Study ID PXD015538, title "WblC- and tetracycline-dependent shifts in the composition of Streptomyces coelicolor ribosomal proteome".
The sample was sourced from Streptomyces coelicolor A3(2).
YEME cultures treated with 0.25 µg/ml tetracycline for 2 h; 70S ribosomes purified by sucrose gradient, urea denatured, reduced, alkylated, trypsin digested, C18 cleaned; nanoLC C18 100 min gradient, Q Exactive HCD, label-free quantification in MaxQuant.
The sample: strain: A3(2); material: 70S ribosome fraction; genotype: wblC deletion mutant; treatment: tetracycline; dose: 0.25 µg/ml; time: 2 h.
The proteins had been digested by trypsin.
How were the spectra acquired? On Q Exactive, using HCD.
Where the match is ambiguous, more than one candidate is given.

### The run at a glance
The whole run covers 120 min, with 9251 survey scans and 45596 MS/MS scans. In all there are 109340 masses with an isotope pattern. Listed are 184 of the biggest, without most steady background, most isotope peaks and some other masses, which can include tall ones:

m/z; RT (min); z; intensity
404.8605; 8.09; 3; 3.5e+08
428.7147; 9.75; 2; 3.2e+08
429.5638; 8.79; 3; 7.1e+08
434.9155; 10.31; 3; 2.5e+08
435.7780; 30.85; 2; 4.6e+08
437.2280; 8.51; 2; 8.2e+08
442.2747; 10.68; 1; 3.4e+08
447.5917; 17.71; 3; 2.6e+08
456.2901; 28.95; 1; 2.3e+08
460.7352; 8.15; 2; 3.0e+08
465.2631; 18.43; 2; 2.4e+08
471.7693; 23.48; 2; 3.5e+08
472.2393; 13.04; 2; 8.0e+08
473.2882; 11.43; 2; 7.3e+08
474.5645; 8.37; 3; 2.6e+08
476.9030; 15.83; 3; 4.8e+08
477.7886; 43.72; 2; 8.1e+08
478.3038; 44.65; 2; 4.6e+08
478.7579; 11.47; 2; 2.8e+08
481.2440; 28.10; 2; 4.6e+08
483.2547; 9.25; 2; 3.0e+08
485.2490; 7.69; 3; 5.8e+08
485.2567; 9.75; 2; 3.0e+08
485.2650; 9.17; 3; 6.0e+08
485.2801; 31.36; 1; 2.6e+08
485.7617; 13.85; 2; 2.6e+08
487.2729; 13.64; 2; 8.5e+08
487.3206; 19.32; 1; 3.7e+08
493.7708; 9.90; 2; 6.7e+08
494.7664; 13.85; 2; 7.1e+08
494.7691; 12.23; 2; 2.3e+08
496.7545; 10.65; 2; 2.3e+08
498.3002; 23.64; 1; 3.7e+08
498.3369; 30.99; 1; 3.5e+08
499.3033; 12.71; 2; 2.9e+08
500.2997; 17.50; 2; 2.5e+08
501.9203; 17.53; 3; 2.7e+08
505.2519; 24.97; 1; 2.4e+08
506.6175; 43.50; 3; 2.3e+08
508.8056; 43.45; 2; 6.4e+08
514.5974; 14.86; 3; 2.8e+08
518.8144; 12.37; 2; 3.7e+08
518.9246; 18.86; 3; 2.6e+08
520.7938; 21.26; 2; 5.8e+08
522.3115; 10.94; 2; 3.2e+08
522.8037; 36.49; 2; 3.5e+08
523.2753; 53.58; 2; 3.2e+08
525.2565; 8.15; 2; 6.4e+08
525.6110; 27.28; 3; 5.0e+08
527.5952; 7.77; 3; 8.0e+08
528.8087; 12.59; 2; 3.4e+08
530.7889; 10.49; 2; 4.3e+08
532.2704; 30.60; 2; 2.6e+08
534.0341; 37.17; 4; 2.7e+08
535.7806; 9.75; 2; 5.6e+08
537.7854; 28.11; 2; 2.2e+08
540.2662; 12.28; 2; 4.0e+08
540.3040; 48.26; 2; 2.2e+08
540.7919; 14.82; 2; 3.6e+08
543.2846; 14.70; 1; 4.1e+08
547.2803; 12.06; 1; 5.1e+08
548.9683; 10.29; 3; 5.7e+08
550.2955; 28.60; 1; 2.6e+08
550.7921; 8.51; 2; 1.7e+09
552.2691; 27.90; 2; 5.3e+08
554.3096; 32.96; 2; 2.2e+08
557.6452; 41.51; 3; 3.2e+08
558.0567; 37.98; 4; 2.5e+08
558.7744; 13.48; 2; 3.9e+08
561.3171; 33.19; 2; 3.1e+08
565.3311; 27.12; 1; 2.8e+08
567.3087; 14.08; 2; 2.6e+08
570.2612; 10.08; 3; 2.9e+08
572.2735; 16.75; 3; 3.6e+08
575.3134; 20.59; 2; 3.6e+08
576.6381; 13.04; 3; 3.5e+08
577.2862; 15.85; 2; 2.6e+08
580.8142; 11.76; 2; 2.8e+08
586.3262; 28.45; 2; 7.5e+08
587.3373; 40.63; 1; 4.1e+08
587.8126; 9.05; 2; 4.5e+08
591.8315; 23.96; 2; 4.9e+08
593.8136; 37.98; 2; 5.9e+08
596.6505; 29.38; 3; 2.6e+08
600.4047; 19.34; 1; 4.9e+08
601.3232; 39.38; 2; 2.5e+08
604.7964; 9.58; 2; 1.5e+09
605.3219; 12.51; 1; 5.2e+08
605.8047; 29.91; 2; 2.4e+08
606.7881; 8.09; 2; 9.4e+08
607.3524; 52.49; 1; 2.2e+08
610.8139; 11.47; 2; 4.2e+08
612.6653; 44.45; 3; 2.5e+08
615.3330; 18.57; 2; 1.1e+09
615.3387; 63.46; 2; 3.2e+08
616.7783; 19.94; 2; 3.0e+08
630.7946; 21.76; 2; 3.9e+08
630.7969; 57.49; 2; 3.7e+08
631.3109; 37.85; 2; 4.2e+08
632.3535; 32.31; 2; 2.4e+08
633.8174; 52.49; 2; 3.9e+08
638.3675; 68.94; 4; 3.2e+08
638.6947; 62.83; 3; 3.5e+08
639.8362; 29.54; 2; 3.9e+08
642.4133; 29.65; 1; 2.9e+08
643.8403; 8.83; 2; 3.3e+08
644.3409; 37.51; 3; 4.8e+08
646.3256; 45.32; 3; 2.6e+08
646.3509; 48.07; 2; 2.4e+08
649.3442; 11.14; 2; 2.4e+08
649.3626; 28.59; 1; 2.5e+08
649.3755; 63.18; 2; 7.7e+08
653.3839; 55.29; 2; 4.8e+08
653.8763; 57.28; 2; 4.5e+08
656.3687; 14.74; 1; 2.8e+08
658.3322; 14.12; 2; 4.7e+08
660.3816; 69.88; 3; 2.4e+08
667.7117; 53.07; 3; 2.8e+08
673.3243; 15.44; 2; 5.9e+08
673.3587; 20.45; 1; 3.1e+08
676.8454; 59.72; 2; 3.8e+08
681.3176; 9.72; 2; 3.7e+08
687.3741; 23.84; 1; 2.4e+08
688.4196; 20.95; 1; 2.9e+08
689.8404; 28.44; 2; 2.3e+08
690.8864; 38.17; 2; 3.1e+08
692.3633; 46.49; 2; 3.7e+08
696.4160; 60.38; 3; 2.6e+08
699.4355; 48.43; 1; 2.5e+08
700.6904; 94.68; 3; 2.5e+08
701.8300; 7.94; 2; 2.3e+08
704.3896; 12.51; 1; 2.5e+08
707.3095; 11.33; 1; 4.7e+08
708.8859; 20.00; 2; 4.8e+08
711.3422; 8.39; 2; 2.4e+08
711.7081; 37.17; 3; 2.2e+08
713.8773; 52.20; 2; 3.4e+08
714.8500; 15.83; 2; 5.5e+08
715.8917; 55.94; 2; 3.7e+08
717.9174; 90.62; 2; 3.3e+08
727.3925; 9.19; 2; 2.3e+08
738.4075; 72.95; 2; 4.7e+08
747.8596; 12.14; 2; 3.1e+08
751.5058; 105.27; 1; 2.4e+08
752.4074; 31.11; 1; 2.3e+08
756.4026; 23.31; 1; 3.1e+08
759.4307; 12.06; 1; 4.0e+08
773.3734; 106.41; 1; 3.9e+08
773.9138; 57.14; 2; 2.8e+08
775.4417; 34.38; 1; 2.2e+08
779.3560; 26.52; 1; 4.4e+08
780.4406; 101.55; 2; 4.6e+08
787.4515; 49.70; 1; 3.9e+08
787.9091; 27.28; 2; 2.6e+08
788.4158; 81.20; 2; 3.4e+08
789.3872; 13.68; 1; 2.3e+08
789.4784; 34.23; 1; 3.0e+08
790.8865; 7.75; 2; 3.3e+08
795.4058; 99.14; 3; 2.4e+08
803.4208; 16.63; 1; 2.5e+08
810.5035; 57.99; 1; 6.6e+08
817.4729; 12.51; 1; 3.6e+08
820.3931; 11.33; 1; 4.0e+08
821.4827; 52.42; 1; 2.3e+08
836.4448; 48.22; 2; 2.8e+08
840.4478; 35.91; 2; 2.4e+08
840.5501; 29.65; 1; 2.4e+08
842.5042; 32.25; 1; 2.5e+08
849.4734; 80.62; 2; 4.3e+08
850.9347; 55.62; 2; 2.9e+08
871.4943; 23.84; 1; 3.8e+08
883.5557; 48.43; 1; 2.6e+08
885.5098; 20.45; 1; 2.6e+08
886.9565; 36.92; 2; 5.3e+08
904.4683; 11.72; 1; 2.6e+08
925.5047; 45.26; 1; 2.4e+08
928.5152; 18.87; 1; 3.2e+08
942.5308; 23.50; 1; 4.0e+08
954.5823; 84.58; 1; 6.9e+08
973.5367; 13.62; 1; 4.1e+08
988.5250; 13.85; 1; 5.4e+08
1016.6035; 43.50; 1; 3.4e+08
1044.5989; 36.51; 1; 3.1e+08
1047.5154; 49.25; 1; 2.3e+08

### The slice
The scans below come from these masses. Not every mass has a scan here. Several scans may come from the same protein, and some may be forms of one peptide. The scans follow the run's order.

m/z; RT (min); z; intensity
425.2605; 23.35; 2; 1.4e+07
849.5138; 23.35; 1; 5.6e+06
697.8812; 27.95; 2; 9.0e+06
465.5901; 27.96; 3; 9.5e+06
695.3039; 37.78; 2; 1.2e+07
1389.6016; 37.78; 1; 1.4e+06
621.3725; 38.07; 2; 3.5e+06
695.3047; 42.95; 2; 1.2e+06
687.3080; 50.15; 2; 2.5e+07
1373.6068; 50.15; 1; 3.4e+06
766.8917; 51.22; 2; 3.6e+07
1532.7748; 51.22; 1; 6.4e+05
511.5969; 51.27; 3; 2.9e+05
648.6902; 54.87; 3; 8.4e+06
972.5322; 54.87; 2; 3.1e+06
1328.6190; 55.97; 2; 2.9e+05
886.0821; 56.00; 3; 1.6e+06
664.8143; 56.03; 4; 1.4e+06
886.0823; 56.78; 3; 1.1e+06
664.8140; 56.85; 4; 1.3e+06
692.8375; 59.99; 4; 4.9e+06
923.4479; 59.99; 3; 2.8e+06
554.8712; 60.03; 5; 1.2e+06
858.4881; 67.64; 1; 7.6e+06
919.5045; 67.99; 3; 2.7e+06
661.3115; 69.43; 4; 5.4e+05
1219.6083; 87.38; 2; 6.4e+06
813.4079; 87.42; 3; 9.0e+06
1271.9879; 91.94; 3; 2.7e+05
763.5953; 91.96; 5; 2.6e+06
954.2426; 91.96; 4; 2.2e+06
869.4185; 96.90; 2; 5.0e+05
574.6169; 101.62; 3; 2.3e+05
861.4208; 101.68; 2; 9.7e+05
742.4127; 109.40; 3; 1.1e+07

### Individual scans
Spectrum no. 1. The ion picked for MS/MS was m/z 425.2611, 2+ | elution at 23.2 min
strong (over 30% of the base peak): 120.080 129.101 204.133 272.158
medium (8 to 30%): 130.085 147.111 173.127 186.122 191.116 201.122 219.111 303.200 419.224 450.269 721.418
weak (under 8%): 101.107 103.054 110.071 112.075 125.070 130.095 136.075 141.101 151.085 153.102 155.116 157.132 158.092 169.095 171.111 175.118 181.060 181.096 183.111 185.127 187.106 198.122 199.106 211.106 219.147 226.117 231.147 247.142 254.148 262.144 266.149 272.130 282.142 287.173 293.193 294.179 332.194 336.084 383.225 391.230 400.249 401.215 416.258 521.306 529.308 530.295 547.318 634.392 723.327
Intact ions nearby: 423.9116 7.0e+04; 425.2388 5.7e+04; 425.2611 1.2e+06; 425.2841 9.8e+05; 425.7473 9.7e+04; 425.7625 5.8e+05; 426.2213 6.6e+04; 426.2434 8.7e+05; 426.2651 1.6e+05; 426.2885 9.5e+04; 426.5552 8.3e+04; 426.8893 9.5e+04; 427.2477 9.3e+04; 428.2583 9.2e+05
Sequence: KSLAFVGK
Confidence in the match: confident, 99%
Protein: Probable cytosol aminopeptidase (pepA, Q9S2Q7)
Interpreted peaks:
129.101	y(1)-H2O
120.080	imm. F
204.133	y(2)
272.158	internal SLA
130.085	y(1)-NH3
303.200	y(3)
147.111	y(1)
721.418	y(7)
186.122	y(2)-H2O
450.269	y(4)
419.224	internal SLAF
521.306	y(5)
634.392	y(6)
187.106	y(2)-NH3
332.194	internal LAF
199.106	b(2)-NH3
101.107	a(1)
254.148	internal SLA-H2O
198.122	b(2)-H2O
530.295	b(5)-NH3
547.318	b(5)
383.225	b(4)-NH3
400.249	b(4)
529.308	b(5)-H2O
416.258	p-H2O 2+

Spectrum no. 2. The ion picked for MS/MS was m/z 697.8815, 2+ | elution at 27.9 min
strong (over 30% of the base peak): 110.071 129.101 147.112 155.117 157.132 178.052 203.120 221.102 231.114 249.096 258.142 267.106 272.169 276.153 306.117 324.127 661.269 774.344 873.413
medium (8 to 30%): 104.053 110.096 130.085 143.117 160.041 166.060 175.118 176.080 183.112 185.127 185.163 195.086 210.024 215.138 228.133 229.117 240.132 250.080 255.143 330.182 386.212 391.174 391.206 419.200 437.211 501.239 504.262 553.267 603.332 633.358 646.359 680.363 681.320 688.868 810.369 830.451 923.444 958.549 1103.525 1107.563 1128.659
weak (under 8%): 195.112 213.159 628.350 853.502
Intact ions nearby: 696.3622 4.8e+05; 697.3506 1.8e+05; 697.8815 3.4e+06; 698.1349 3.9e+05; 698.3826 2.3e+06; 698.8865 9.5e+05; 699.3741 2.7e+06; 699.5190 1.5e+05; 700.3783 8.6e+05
Sequence: EHGIKVQVLDEK
Confidence in the match: confident, 99%
Protein: Probable cytosol aminopeptidase (pepA, Q9S2Q7)
Interpreted peaks:
129.101	y(1)-H2O
249.096	b(2)-H2O
258.142	y(2)-H2O
267.106	b(2)
110.071	imm. H
324.127	b(3)
276.153	y(2)
306.117	b(3)-H2O
147.112	y(1)
130.085	y(1)-NH3
1128.659	y(10)
958.549	y(8)
646.359	b(6)-H2O
830.451	y(7)
504.262	y(4)
419.200	b(4)-H2O
688.868	p-H2O 2+
633.358	y(11) 2+
437.211	b(4)
603.332	y(5)

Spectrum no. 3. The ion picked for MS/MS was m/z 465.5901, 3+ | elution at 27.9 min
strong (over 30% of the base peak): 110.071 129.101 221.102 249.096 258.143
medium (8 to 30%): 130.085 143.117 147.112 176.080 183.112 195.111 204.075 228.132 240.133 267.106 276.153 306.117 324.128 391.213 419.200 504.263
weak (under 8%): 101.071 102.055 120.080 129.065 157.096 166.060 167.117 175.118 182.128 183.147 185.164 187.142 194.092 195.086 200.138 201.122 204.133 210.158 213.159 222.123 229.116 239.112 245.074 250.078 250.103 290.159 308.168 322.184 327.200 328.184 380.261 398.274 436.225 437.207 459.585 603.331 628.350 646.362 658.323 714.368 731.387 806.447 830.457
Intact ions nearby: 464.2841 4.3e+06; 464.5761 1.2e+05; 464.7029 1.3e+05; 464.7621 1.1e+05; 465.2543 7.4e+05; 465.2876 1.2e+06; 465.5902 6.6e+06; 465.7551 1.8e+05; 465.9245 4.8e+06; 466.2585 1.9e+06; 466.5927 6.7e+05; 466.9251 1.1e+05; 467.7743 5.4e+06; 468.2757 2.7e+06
The same neutral mass as scan 2, at another charge and at about the same time. Shared peaks include that scan's b(2), b(3), b(4), y(1), y(2), y(4), y(5) and y(7).
Sequence: EHGIKVQVLDEK
Confidence in the match: confident, 99%
Protein: Probable cytosol aminopeptidase (pepA, Q9S2Q7)
Interpreted peaks:
129.101	y(1)-H2O
110.071	imm. H
258.143	y(2)-H2O
249.096	b(2)-H2O
130.085	y(1)-NH3
306.117	b(3)-H2O
276.153	y(2)
147.112	y(1)
267.106	b(2)
324.128	b(3)
419.200	b(4)-H2O
228.132	internal VQ
504.263	y(4)
229.116	internal LD
102.055	a(1)
195.086	internal HG
398.274	internal GIKV
200.138	internal VQ-CO
603.331	y(5)
185.164	internal VL-CO
239.112	a(2)
714.368	y(6)-NH3
830.457	y(7)
245.074	internal DE
327.200	internal VQV
437.207	b(4)
101.071	imm. Q
459.585	p-H2O 3+
646.362	b(6)-H2O
201.122	internal LD-CO
308.168	internal HGI
213.159	internal VL
328.184	internal VLD
731.387	y(6)

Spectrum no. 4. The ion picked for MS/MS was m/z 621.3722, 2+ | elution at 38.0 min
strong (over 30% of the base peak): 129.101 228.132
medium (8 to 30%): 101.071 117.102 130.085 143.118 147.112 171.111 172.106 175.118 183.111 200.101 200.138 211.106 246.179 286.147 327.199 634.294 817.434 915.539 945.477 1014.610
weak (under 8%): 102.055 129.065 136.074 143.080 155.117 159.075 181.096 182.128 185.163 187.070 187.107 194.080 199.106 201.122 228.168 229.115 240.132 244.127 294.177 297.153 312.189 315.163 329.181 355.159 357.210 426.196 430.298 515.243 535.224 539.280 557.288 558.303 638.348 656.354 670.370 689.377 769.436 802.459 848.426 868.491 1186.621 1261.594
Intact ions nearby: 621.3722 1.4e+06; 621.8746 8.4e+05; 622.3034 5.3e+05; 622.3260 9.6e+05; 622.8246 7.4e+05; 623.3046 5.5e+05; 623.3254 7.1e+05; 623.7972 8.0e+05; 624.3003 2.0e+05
Sequence: VQVLDEKALVK
Confidence in the match: confident, 99%
Protein: Probable cytosol aminopeptidase (pepA, Q9S2Q7)
Interpreted peaks:
129.101	y(1)-H2O
228.132	b(2)
147.112	y(1)
130.085	y(1)-NH3
101.071	imm. Q
211.106	b(2)-NH3
246.179	y(2)
1014.610	y(9)
200.138	a(2)
915.539	y(8)
327.199	b(3)
102.055	imm. E
802.459	y(7)
329.181	internal EKA
228.168	y(2)-H2O
430.298	y(4)

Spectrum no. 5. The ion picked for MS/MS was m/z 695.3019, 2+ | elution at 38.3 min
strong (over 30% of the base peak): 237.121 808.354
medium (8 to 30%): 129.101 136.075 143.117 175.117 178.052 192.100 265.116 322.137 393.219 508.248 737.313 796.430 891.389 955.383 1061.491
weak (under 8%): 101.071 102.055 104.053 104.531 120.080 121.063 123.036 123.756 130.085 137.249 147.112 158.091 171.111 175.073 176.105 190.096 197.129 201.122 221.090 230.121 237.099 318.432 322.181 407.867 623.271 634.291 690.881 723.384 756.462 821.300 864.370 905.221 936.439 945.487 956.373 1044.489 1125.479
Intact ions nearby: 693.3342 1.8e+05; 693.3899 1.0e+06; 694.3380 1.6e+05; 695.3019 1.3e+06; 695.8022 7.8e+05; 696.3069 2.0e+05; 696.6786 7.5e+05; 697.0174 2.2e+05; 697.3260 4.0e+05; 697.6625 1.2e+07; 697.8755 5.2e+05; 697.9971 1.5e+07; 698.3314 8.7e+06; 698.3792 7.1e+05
Sequence: TYGIM[Oxidation]ANDDAFR
Confidence in the match: confident, 99%
Protein: Probable cytosol aminopeptidase (pepA, Q9S2Q7)
Interpreted peaks:
237.121	a(2)
808.354	y(7)
175.117	y(1)
322.137	b(3)
136.075	imm. Y
891.389	y(8)-CH4SO
1061.491	y(10)-CH4SO
393.219	y(3)
265.116	b(2)
143.117	internal GI-CO
508.248	y(4)
737.313	y(6)
955.383	y(8)
158.091	y(1)-NH3
1125.479	y(10)
120.080	imm. F
623.271	y(5)
171.111	internal GI
221.090	internal YG
322.181	y(2)
104.053	imm. M

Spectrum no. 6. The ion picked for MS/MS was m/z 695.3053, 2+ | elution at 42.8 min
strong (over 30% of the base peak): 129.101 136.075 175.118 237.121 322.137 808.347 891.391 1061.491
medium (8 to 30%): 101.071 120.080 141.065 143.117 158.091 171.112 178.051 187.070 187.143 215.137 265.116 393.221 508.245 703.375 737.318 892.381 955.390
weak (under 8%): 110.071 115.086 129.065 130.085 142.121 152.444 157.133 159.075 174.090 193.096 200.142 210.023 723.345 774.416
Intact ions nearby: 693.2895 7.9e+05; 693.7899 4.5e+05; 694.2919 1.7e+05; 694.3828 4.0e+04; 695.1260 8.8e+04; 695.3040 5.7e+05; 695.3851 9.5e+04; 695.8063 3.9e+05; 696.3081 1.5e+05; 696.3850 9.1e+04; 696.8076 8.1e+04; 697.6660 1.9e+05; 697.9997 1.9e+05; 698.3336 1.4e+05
Same precursor as scan 5, but 5 min later. Recurring here: that scan's b(2), b(3), y(1), y(3), y(4), y(6), y(7) and y(8).
Sequence: TYGIM[Oxidation]ANDDAFR
Confidence in the match: confident, 99%
Protein: Probable cytosol aminopeptidase (pepA, Q9S2Q7)
Interpreted peaks:
237.121	a(2)
175.118	y(1)
136.075	imm. Y
322.137	b(3)
891.391	y(8)-CH4SO
808.347	y(7)
1061.491	y(10)-CH4SO
265.116	b(2)
393.221	y(3)
120.080	imm. F
737.318	y(6)
143.117	internal GI-CO
187.070	internal DA
508.245	y(4)
158.091	y(1)-NH3
955.390	y(8)
171.112	internal GI
159.075	internal DA-CO

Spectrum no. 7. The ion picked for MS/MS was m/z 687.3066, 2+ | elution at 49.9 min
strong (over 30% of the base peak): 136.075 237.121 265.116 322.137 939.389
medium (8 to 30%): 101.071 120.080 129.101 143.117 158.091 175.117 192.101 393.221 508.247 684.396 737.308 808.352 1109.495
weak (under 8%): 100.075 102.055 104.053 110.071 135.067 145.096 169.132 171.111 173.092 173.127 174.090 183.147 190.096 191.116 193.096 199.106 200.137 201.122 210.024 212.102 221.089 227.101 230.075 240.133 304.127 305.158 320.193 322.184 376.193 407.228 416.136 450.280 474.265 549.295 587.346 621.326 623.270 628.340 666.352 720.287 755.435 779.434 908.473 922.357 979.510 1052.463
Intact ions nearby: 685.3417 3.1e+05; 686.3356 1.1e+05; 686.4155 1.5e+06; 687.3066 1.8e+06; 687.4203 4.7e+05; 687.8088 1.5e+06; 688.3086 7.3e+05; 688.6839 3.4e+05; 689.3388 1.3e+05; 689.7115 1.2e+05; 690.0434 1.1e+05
Against scan 5, this peptide measures about 15.99 Da lighter. Shared peaks include that scan's b(3), y(1), y(2), y(3), y(4), y(5), y(6) and y(7). Moved by the same mass: that scan's y(8) to 939.389, y(10) to 1109.495.
Sequence: TYGIMANDDAFR
Confidence in the match: confident, 99%
Protein: Probable cytosol aminopeptidase (pepA, Q9S2Q7)
Interpreted peaks:
237.121	a(2)
322.137	b(3)
939.389	y(8)
136.075	imm. Y
265.116	b(2)
175.117	y(1)
1109.495	y(10)
393.221	y(3)
808.352	y(7)
508.247	y(4)
143.117	internal GI-CO
120.080	imm. F
737.308	y(6)
158.091	y(1)-NH3
322.184	y(2)
104.053	imm. M
305.158	y(2)-NH3
304.127	b(3)-H2O
193.096	internal YG-CO
171.111	internal GI
922.357	y(8)-NH3
221.089	internal YG
416.136	internal ANDD
230.075	internal ND
623.270	y(5)
720.287	y(6)-NH3
376.193	y(3)-NH3

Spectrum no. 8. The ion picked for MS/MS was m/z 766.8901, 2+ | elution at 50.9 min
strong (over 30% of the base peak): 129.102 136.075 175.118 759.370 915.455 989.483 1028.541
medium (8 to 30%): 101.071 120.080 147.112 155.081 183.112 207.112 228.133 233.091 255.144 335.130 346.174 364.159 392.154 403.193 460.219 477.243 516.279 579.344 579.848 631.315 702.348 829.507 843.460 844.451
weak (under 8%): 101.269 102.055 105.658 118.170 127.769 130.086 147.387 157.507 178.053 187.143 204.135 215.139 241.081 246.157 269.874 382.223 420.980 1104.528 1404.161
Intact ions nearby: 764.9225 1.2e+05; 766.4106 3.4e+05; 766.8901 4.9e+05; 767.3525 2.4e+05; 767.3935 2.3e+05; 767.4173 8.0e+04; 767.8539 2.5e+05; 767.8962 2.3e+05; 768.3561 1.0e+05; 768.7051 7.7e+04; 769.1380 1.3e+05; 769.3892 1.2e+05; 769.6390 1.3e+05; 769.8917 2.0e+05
Sequence: GGYGGILGVGAGSASGPR
Confidence in the match: probable, 90%
Protein: Probable cytosol aminopeptidase (pepA, Q9S2Q7)
Interpreted peaks:
915.455	y(11)
759.370	y(9)
1028.541	y(12)
136.075	imm. Y
175.118	y(1)
631.315	y(7)
364.159	a(5)
702.348	y(8)
155.081	internal GP
228.133	internal GGI
255.144	y(2)-NH3
392.154	b(5)
335.130	b(4)

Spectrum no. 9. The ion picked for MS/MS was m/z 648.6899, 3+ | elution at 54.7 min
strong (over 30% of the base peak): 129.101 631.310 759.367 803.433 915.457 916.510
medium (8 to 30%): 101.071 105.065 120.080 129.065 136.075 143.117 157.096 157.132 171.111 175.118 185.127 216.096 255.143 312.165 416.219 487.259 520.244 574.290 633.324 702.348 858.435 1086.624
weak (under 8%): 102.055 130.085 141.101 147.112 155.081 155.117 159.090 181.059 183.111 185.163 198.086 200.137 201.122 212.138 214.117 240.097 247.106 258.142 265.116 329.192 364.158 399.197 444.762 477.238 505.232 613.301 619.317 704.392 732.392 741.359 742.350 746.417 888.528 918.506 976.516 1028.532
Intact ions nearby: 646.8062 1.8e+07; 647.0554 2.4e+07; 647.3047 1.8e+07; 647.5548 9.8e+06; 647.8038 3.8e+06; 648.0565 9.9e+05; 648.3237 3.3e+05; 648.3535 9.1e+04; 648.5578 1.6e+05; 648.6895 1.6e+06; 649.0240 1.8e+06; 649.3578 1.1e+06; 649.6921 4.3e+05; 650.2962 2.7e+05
Compared with scan 8, this peptide measures about 411.28 Da heavier. Shared peaks include that scan's y(1), y(7), y(8), y(9), y(11) and y(12). Moved by the same mass: that scan's b(4) to 746.417 (b(8) here), b(5) to 803.433 (b(9) here).
Sequence: ALVKGGYGGILGVGAGSASGPR
Confidence in the match: confident, 99%
Protein: Probable cytosol aminopeptidase (pepA, Q9S2Q7)
Interpreted peaks:
759.367	y(9)
631.310	y(7)
129.101	internal GV-CO
916.510	b(10)
803.433	b(9)
915.457	y(11)
136.075	imm. Y
702.348	y(8)
255.143	y(2)-NH3
185.127	b(2)
171.111	internal GI
157.132	a(2)
487.259	y(5)
312.165	y(3)-NH3
216.096	internal AGS
416.219	y(4)
143.117	internal GI-CO
129.065	internal GA
574.290	y(6)
858.435	y(10)
1086.624	b(12)
157.096	internal GV
101.071	internal GA-CO
175.118	y(1)
329.192	y(3)
399.197	y(4)-NH3
214.117	internal GVG
742.350	y(9)-NH3
198.086	internal AGS-H2O
741.359	y(9)-H2O
613.301	y(7)-H2O
888.528	a(10)
1028.532	y(12)
746.417	b(8)
155.081	internal GP

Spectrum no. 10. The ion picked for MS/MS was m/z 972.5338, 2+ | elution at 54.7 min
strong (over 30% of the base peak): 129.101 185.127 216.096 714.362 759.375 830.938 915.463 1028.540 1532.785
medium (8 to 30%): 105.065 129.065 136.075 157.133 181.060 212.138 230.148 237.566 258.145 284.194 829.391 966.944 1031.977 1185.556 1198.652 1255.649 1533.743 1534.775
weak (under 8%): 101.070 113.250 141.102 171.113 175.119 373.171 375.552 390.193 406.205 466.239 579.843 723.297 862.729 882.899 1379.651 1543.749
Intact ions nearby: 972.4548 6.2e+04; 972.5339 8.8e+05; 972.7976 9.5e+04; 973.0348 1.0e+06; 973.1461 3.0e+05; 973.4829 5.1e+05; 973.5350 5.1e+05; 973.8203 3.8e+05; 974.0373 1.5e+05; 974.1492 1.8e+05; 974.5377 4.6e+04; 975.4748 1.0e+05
Same neutral mass as scan 9, in a different charge state and at about the same time. Recurring here: scan 9's b(2), y(1), y(9), y(11) and y(12).
Sequence: ALVKGGYGGILGVGAGSASGPR
Confidence in the match: probable, 90%
Protein: Probable cytosol aminopeptidase (pepA, Q9S2Q7)
Interpreted peaks:
185.127	b(2)
759.375	y(9)
1532.785	y(18)
915.463	y(11)
1028.540	y(12)
216.096	internal AGS
830.938	y(19) 2+
136.075	imm. Y
157.133	a(2)
1198.652	y(14)
284.194	b(3)
129.065	internal GA
175.119	y(1)
171.113	internal GI
101.070	internal GA-CO
406.205	internal KGGY

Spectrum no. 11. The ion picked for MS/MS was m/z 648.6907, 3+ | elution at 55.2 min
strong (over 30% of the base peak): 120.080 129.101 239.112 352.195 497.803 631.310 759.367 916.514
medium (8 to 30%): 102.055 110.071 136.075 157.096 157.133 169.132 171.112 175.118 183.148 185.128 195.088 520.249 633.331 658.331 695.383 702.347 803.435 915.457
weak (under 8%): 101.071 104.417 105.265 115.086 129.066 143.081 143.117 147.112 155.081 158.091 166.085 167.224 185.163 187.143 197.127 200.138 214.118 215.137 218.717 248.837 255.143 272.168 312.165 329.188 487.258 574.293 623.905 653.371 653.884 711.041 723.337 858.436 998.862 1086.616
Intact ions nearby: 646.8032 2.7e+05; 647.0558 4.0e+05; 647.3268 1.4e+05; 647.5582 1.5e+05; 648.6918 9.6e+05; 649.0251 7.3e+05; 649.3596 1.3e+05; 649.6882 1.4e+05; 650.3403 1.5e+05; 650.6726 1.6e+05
The same precursor as scan 9. Recurring here: that scan's y(3), y(5), y(6), y(7), y(8), y(9), y(10) and y(11).
Sequence: ALVKGGYGGILGVGAGSASGPR
Confidence in the match: confident, 99%
Protein: Probable cytosol aminopeptidase (pepA, Q9S2Q7)
Interpreted peaks:
759.367	y(9)
129.101	internal GV-CO
631.310	y(7)
916.514	b(10)
915.457	y(11)
803.435	b(9)
702.347	y(8)
157.133	a(2)
175.118	y(1)
185.128	b(2)
136.075	imm. Y
157.096	internal GV
171.112	internal GI
255.143	y(2)-NH3
329.188	y(3)
574.293	y(6)
1086.616	b(12)
129.066	internal GA
312.165	y(3)-NH3
487.258	y(5)
858.436	y(10)
101.071	internal GA-CO
214.118	internal GVG
143.117	internal GI-CO
158.091	y(1)-NH3
155.081	internal GP
272.168	y(2)

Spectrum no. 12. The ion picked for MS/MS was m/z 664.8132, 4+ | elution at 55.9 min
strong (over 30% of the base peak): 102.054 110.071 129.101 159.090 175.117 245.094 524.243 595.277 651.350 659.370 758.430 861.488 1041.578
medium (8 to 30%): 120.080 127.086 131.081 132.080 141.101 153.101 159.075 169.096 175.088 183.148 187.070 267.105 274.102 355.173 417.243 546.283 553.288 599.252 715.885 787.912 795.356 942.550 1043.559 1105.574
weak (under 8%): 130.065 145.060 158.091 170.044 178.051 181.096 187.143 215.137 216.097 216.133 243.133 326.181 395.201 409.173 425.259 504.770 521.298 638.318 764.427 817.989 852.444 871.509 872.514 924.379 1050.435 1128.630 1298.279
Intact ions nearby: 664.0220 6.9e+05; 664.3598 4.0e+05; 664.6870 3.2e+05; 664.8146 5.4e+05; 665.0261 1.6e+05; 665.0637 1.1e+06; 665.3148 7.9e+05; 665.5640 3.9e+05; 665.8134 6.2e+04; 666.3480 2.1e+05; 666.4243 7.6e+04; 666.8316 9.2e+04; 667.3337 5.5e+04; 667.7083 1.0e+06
Sequence: SAVHEAAEESGEPAWPM[Oxidation]PLPEHLR
Confidence in the match: confident, 99%
Protein: Probable cytosol aminopeptidase (pepA, Q9S2Q7)
Interpreted peaks:
159.090	imm. W
651.350	y(5)
861.488	y(7)
110.071	imm. H
245.094	internal PM[Oxidation]
1041.578	y(9)-CH4SO
524.243	b(5)
175.117	y(1)
102.054	imm. E
595.277	b(6)
355.173	internal PAW
187.070	internal GE
169.096	internal PA
1105.574	y(9)
159.075	b(2)
141.101	internal PA-CO
267.105	internal HE
274.102	internal ESG
131.081	a(2)
599.252	b(12) 2+
553.288	y(9) 2+
795.356	b(8)
425.259	y(3)
145.060	internal SG
1050.435	b(11)-H2O
395.201	b(4)
504.770	y(8) 2+
158.091	y(1)-NH3
326.181	y(5) 2+
764.427	y(6)
Likely co-fragmented peptide: ASKTNMKTGEALVIELER, 3+, precursor 664.02. Ions: y(3) 417.243, y(4) 546.283, y(5) 659.370, y(6) 758.430, y(8) 942.550

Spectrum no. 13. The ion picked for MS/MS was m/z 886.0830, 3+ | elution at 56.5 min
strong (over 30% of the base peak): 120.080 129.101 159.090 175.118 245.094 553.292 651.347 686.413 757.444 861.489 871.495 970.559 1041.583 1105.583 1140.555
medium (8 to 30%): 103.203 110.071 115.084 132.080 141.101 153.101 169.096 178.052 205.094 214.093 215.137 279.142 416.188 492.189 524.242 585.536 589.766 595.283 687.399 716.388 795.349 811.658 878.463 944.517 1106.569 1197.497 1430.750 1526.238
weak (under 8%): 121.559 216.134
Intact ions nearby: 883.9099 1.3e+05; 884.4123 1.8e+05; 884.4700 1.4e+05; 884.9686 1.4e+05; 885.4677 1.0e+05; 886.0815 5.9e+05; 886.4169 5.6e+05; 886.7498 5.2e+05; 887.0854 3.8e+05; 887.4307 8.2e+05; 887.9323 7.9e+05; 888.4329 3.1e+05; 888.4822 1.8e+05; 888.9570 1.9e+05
The same neutral mass as scan 12, at another charge. Shared peaks include that scan's b(5), b(6), b(8), y(1), y(5), y(7), y(9) and y(9) 2+.
Sequence: SAVHEAAEESGEPAWPM[Oxidation]PLPEHLR
Confidence in the match: probable, 90%
Protein: Probable cytosol aminopeptidase (pepA, Q9S2Q7)
Interpreted peaks:
1041.583	y(9)-CH4SO
861.489	y(7)
159.090	imm. W
1105.583	y(9)
175.118	y(1)
651.347	y(5)
553.292	y(9) 2+
110.071	imm. H
1197.497	b(12)
595.283	b(6)
795.349	b(8)
524.242	b(5)

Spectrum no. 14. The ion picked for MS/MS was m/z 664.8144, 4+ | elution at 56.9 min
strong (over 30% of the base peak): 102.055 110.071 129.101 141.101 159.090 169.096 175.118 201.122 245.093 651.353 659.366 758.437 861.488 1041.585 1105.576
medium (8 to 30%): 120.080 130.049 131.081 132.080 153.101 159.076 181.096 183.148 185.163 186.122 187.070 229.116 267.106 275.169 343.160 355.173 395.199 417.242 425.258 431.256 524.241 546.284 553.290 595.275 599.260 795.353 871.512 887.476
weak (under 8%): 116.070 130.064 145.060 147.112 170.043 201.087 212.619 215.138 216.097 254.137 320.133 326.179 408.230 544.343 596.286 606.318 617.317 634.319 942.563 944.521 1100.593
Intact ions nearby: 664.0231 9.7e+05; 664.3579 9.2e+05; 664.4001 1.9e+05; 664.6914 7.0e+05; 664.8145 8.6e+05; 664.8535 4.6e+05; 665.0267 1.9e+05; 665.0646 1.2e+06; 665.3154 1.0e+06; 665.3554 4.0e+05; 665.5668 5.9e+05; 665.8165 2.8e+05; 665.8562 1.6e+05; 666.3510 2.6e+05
Same neutral mass as scan 13, at another charge and at about the same time. Shared peaks include scan 13's b(5), b(6), b(8), y(1), y(5), y(7), y(9) and y(9) 2+.
Sequence: SAVHEAAEESGEPAWPM[Oxidation]PLPEHLR
Confidence in the match: probable, 90%
Protein: Probable cytosol aminopeptidase (pepA, Q9S2Q7)
Interpreted peaks:
159.090	imm. W
651.353	y(5)
861.488	y(7)
110.071	imm. H
102.055	imm. E
175.118	y(1)
245.093	internal PM[Oxidation]
169.096	internal PA
141.101	internal PA-CO
1105.576	y(9)
595.275	b(6)
795.353	b(8)
187.070	internal GE
355.173	internal PAW
599.260	internal PAWPM[Oxidation]
553.290	y(9) 2+
395.199	b(4)
524.241	b(5)
267.106	internal HE
425.258	y(3)
131.081	a(2)
159.076	b(2)
145.060	internal SG
326.179	y(5) 2+
944.521	y(8)-CH4SO
201.087	internal EA
634.319	y(5)-NH3
408.230	y(3)-NH3

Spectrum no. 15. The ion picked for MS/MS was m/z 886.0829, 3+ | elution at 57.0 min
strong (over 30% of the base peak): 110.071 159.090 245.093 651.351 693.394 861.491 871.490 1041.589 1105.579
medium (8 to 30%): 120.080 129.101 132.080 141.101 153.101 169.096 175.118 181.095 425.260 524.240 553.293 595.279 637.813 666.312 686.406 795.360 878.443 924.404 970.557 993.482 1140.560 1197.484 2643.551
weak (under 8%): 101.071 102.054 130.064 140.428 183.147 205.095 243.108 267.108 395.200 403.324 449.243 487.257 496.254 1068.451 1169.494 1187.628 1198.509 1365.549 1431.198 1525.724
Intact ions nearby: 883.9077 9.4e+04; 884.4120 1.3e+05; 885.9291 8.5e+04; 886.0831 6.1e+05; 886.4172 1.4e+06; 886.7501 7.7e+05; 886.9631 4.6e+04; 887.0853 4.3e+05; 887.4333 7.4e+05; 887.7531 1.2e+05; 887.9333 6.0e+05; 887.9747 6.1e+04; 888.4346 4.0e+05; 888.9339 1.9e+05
Same precursor as scan 13. Recurring here: scan 13's b(6), b(8), b(12), y(1), y(5), y(7), y(9) and y(9) 2+.
Sequence: SAVHEAAEESGEPAWPM[Oxidation]PLPEHLR
Confidence in the match: confident, 99%
Protein: Probable cytosol aminopeptidase (pepA, Q9S2Q7)
Interpreted peaks:
159.090	imm. W
861.491	y(7)
1105.579	y(9)
651.351	y(5)
110.071	imm. H
245.093	internal PM[Oxidation]
169.096	internal PA
141.101	internal PA-CO
1197.484	b(12)
175.118	y(1)
666.312	b(7)
924.404	b(9)
553.293	y(9) 2+
524.240	b(5)
795.360	b(8)
425.260	y(3)
595.279	b(6)
637.813	y(10)-NH3 2+
1169.494	a(12)
1068.451	b(11)
395.200	b(4)
267.108	internal HE
496.254	y(8)-NH3 2+
102.054	imm. E

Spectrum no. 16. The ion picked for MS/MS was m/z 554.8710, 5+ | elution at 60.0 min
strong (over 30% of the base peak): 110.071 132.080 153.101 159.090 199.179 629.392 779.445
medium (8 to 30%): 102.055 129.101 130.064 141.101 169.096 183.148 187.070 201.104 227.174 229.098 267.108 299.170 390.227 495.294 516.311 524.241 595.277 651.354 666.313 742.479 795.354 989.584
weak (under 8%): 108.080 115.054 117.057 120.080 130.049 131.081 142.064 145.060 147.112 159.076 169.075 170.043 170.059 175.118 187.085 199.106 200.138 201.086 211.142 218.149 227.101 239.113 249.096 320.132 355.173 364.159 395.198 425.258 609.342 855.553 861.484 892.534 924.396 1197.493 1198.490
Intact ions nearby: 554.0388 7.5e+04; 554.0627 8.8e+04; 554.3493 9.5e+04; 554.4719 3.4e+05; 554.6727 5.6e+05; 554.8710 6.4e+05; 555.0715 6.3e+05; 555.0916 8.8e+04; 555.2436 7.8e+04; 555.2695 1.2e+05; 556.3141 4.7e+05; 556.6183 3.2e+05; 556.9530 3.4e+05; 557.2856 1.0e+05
Sequence: SAVHEAAEESGEPAWPMPLPEHLRK with an M+2 precursor
Confidence in the match: confident, 99%
Protein: Probable cytosol aminopeptidase (pepA, Q9S2Q7)
Interpreted peaks:
159.090	imm. W
779.445	y(6)
110.071	imm. H
989.584	y(8)
390.227	y(6) 2+
102.055	imm. E
495.294	y(8) 2+
666.313	b(7)
595.277	b(6)
129.101	y(1)-H2O
795.354	b(8)
524.241	b(5)
395.198	b(4)
355.173	internal PAW
924.396	b(9)
609.342	y(10) 2+
147.112	y(1)
1198.490	b(12) M+1
159.076	b(2)
1197.493	b(12)
364.159	internal PEH
131.081	a(2)
892.534	y(7)
200.138	y(3)-NH3 2+

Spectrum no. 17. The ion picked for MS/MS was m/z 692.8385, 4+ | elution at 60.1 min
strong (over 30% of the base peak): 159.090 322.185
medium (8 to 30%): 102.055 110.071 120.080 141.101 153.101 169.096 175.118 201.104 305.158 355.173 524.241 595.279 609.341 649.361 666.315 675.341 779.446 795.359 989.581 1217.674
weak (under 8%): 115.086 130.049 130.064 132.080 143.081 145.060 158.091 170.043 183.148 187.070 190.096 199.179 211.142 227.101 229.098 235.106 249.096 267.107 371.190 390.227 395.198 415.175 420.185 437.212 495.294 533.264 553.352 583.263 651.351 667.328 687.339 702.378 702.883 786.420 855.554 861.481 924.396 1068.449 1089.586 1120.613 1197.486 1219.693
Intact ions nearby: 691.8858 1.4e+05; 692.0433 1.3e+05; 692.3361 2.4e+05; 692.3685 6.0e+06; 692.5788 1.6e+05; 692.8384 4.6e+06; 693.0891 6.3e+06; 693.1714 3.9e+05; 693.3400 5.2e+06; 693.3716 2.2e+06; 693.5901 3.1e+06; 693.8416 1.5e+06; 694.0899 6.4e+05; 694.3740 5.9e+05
Relative to scan 14, this peptide measures about 112.10 Da heavier. The peaks in common include that scan's b(4), b(5), b(6) and b(8). Shifted by that mass, divided by the ion's charge: scan 14's y(9) to 1217.674 (y(10) here), y(9) 2+ to 609.341 (y(10) 2+ here).
Sequence: SAVHEAAEESGEPAWPMPLPEHLRK
Confidence in the match: confident, 99%
Protein: Probable cytosol aminopeptidase (pepA, Q9S2Q7)
Interpreted peaks:
159.090	imm. W
989.581	y(8)
779.446	y(6)
110.071	imm. H
1217.674	y(10)
609.341	y(10) 2+
595.279	b(6)
666.315	b(7)
524.241	b(5)
355.173	internal PAW
102.055	imm. E
795.359	b(8)
495.294	y(8) 2+
553.352	y(4)
390.227	y(6) 2+
395.198	b(4)
924.396	b(9)
702.883	y(11) 2+ M+1
702.378	y(11) 2+
786.420	y(13) 2+
583.263	internal PAWPM
415.175	internal WPM
437.212	internal AVHE
1197.486	b(12)
1120.613	y(9)
1068.449	b(11)

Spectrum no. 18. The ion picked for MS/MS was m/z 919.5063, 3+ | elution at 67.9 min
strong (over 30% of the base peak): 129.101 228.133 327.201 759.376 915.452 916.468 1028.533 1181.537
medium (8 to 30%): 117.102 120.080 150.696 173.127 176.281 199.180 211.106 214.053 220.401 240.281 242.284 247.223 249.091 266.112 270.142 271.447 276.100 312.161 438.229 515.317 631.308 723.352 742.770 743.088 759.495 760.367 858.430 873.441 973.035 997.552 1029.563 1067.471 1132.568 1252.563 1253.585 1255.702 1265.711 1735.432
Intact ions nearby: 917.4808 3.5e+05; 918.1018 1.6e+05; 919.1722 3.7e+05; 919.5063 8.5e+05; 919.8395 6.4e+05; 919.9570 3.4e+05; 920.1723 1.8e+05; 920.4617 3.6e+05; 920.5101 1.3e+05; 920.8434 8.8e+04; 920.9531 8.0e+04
Sequence: VQVLDEKALVKGGYGGILGVGAGSASGPR with an M+1 precursor
Confidence in the match: probable, 90%
Protein: Probable cytosol aminopeptidase (pepA, Q9S2Q7)
Interpreted peaks:
228.133	b(2)
915.452	y(11)
759.376	y(9)
1028.533	y(12)
327.201	b(3)
211.106	b(2)-NH3
631.308	y(7)
312.161	y(3)-NH3
858.430	y(10)

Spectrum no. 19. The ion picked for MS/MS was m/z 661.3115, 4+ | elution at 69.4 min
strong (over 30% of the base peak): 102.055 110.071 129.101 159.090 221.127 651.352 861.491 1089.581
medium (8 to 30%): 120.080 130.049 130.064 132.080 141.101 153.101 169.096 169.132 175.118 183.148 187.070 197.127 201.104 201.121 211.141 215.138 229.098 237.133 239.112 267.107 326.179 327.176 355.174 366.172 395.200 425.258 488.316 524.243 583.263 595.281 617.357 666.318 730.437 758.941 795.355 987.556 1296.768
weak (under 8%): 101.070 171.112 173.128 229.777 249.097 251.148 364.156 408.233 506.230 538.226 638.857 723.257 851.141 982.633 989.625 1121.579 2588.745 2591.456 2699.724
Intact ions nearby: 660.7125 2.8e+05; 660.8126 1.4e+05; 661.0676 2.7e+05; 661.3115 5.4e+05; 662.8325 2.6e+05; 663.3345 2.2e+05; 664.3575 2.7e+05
Sequence: SAVHEAAEESGEPAWPMPLPEHLR with an M+2 precursor
Confidence in the match: probable, 90%
Protein: Probable cytosol aminopeptidase (pepA, Q9S2Q7)
Interpreted peaks:
110.071	imm. H
159.090	imm. W
861.491	y(7)
651.352	y(5)
1089.581	y(9)
102.055	imm. E
175.118	y(1)
666.318	b(7)
524.243	b(5)
326.179	y(5) 2+
355.174	internal PAW
583.263	internal PAWPM
366.172	internal VHE
795.355	b(8)
395.200	b(4)
595.281	b(6)
425.258	y(3)
408.233	y(3)-NH3
506.230	b(5)-H2O

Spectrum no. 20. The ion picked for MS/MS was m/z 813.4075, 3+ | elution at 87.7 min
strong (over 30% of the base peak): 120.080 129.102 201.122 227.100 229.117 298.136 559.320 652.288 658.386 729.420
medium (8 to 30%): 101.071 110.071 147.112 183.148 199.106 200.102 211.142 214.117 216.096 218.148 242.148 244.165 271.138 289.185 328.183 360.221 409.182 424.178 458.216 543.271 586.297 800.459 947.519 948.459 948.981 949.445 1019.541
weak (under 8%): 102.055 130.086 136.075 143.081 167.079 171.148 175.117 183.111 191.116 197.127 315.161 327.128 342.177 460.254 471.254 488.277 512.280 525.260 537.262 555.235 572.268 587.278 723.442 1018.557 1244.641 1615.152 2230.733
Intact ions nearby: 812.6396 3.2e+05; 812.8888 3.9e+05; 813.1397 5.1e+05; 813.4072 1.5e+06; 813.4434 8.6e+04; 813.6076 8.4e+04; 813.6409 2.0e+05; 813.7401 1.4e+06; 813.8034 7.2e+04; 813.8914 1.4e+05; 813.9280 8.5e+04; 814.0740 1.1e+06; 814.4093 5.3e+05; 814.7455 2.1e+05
Sequence: DLVNTPPNDLDPEAFAAVAQAAAK
Confidence in the match: confident, 99%
Protein: Probable cytosol aminopeptidase (pepA, Q9S2Q7)
Interpreted peaks:
652.288	internal PPNDLD
120.080	imm. F
201.122	a(2)
229.117	b(2)
227.100	internal PE
298.136	internal PEA
729.420	y(8)
129.102	y(1)-H2O
559.320	y(6)
658.386	y(7)
800.459	y(9)
199.106	internal TP
947.519	y(10)
216.096	internal NT
147.112	y(1)
424.178	internal PPND
271.138	internal AQA
360.221	y(4)
218.148	y(2)
328.183	b(3)
200.102	internal AQ
543.271	b(5)
101.071	imm. Q
289.185	y(3)
214.117	internal VN
948.459	y(19) 2+
242.148	internal AAV
1018.557	y(11)
1244.641	y(13)
587.278	internal PEAFAA
327.128	internal PND
471.254	y(5)-NH3
555.235	internal PNDLD
143.081	internal AA
342.177	internal AQAA
488.277	y(5)
130.086	y(1)-NH3
102.055	imm. E
525.260	b(5)-H2O
537.262	internal PPNDL

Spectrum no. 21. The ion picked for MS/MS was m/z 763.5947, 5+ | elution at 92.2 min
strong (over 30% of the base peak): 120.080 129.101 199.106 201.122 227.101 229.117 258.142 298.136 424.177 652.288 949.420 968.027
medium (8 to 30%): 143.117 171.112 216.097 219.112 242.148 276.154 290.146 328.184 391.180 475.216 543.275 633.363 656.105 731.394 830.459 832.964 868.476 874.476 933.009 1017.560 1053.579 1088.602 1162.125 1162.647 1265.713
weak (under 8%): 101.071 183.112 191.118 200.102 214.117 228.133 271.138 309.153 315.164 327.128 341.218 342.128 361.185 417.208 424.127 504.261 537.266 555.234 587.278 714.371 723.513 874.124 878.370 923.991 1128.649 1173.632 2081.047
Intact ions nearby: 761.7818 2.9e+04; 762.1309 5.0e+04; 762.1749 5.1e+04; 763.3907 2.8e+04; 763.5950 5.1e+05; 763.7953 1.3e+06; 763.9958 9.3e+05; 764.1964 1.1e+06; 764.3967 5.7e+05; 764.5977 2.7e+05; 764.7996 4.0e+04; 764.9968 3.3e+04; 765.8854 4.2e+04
Relative to scan 20, the neutral mass is about 1375.74 Da heavier. Recurring here: that scan's b(2), b(3) and b(5).
Sequence: DLVNTPPNDLDPEAFAAVAQAAAKEHGIKVQVLDEK
Confidence in the match: probable, 90%
Protein: Probable cytosol aminopeptidase (pepA, Q9S2Q7)
Interpreted peaks:
201.122	a(2)
652.288	internal PPNDLD
120.080	imm. F
229.117	b(2)
227.101	internal PE
298.136	internal PEA
129.101	y(1)-H2O
424.177	internal PPND
258.142	y(2)-H2O
199.106	internal TP
968.027	y(18) 2+
949.420	b(9)-NH3
276.154	y(2)
290.146	internal AFA
219.112	internal AF
328.184	b(3)
216.097	internal NT
543.275	b(5)
1088.602	y(21) 2+
868.476	y(16) 2+
143.117	internal AV-CO
830.459	y(7)
832.964	y(15) 2+
731.394	y(6)
171.112	internal AV
1017.560	y(19) 2+
242.148	internal AAV
1162.125	y(22) 2+
391.180	y(3)
633.363	y(11) 2+
1265.713	y(11)
504.261	y(4)
214.117	internal VN
309.153	internal PPN
315.164	internal VNT
327.128	internal PND
228.133	internal VQ
191.118	internal AF-CO
200.102	internal AQ
923.991	y(17)-NH3 2+
271.138	internal AQA
874.124	y(25) 3+
361.185	internal AFAA
1128.649	y(10)
342.128	internal DPE
341.218	internal QVL
587.278	internal PEAFAA
101.071	imm. Q
537.266	internal PPNDL
714.371	y(6)-NH3
555.234	internal PNDLD

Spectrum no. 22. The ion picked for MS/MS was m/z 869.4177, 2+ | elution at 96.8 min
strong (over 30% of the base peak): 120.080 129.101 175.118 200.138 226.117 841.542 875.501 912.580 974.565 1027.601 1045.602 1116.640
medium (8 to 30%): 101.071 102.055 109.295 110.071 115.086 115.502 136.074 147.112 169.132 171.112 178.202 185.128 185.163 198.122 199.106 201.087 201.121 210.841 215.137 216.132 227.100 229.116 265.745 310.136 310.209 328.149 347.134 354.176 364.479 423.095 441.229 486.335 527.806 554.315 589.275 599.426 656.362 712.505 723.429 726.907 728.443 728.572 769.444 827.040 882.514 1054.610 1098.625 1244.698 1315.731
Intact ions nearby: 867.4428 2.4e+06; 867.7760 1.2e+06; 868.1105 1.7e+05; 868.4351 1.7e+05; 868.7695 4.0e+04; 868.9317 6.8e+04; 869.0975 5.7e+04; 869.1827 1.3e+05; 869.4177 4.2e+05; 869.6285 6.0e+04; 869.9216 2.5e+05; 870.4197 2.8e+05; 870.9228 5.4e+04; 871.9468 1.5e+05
Sequence: C[Carbamidomethyl]DM[Oxidation]AGAAAVFAAVVAAAR
Confidence in the match: probable, 90%
Protein: Probable cytosol aminopeptidase (pepA, Q9S2Q7)
Interpreted peaks:
175.118	y(1)
120.080	imm. F
1116.640	y(12)
1045.602	y(11)
875.501	y(9)
974.565	y(10)
423.095	b(3)
1315.731	y(15)
1244.698	y(14)
347.134	internal M[Oxidation]AGA

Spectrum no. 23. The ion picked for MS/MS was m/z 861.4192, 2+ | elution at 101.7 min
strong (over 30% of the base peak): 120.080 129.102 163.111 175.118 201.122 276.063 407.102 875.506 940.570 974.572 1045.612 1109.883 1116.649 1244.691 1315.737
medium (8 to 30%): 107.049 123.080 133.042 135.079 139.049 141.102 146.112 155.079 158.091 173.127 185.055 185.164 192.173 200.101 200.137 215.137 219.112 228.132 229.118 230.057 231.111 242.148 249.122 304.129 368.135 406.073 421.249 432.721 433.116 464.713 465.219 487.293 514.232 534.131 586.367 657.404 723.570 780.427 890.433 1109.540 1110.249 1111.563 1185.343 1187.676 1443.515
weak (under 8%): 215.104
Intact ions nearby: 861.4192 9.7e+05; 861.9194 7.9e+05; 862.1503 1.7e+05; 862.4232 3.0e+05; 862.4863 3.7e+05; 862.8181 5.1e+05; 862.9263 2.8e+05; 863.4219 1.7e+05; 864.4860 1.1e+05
Against scan 22, this peptide measures about 16.00 Da lighter. The peaks in common include that scan's y(1), y(9), y(10), y(11), y(12), y(14) and y(15). Shifted by that mass: scan 22's b(3) to 407.102.
Sequence: C[Carbamidomethyl]DMAGAAAVFAAVVAAAR
Confidence in the match: confident, 99%
Protein: Probable cytosol aminopeptidase (pepA, Q9S2Q7)
Interpreted peaks:
276.063	b(2)
1045.612	y(11)
1116.649	y(12)
875.506	y(9)
974.572	y(10)
407.102	b(3)
1244.691	y(14)
175.118	y(1)
120.080	imm. F
1315.737	y(15)
200.101	internal AGA
1187.676	y(13)
133.042	a(1)
487.293	y(5)
242.148	internal AAV
657.404	y(7)
158.091	y(1)-NH3
219.112	internal FA
586.367	y(6)

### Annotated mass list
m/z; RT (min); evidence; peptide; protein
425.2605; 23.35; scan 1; KSLAFVGK; pepA
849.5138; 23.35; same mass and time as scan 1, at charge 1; KSLAFVGK; pepA
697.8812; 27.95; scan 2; EHGIKVQVLDEK; pepA
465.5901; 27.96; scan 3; EHGIKVQVLDEK; pepA
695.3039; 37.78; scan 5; TYGIM[Oxidation]ANDDAFR; pepA
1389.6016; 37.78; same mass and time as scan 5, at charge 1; TYGIM[Oxidation]ANDDAFR; pepA
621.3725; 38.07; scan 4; VQVLDEKALVK; pepA
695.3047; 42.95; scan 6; TYGIM[Oxidation]ANDDAFR; pepA
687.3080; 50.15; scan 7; TYGIMANDDAFR; pepA
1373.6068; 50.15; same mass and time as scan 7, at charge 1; TYGIMANDDAFR; pepA
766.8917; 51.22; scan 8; GGYGGILGVGAGSASGPR; pepA
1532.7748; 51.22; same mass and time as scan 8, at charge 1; GGYGGILGVGAGSASGPR; pepA
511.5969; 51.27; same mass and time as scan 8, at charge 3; GGYGGILGVGAGSASGPR; pepA
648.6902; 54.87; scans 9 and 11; ALVKGGYGGILGVGAGSASGPR; pepA
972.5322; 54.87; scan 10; ALVKGGYGGILGVGAGSASGPR; pepA
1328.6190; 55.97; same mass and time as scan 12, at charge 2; SAVHEAAEESGEPAWPM[Oxidation]PLPEHLR; pepA
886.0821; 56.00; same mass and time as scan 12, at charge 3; SAVHEAAEESGEPAWPM[Oxidation]PLPEHLR; pepA
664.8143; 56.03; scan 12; SAVHEAAEESGEPAWPM[Oxidation]PLPEHLR; pepA
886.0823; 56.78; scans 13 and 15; SAVHEAAEESGEPAWPM[Oxidation]PLPEHLR; pepA
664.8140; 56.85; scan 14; SAVHEAAEESGEPAWPM[Oxidation]PLPEHLR; pepA
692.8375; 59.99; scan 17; SAVHEAAEESGEPAWPMPLPEHLRK; pepA
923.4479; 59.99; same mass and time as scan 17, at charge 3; SAVHEAAEESGEPAWPMPLPEHLRK; pepA
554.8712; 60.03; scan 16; SAVHEAAEESGEPAWPMPLPEHLRK with an M+2 precursor; pepA
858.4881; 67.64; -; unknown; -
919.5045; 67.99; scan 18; VQVLDEKALVKGGYGGILGVGAGSASGPR with an M+1 precursor; pepA
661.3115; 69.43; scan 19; SAVHEAAEESGEPAWPMPLPEHLR with an M+2 precursor; pepA
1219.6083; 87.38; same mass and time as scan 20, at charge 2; DLVNTPPNDLDPEAFAAVAQAAAK; pepA
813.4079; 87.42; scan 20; DLVNTPPNDLDPEAFAAVAQAAAK; pepA
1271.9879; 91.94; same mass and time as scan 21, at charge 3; DLVNTPPNDLDPEAFAAVAQAAAKEHGIKVQVLDEK; pepA
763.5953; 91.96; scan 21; DLVNTPPNDLDPEAFAAVAQAAAKEHGIKVQVLDEK; pepA
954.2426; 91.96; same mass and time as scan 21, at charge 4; DLVNTPPNDLDPEAFAAVAQAAAKEHGIKVQVLDEK; pepA
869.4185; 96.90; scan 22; C[Carbamidomethyl]DM[Oxidation]AGAAAVFAAVVAAAR; pepA
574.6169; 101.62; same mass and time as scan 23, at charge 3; C[Carbamidomethyl]DMAGAAAVFAAVVAAAR; pepA
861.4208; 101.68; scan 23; C[Carbamidomethyl]DMAGAAAVFAAVVAAAR; pepA
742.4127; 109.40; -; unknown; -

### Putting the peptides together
- Scans 1, 2, 3, 4, 5, 6, 7, 8, 9, 10, 11, 12, 13, 14, 15, 16, 17, 18, 19, 20, 21, 22 and 23: 12 peptides of Probable cytosol aminopeptidase (pepA, Q9S2Q7). These scans cover residues 202-259, 272-279, 301-318 and 401-437 of its 517 residues.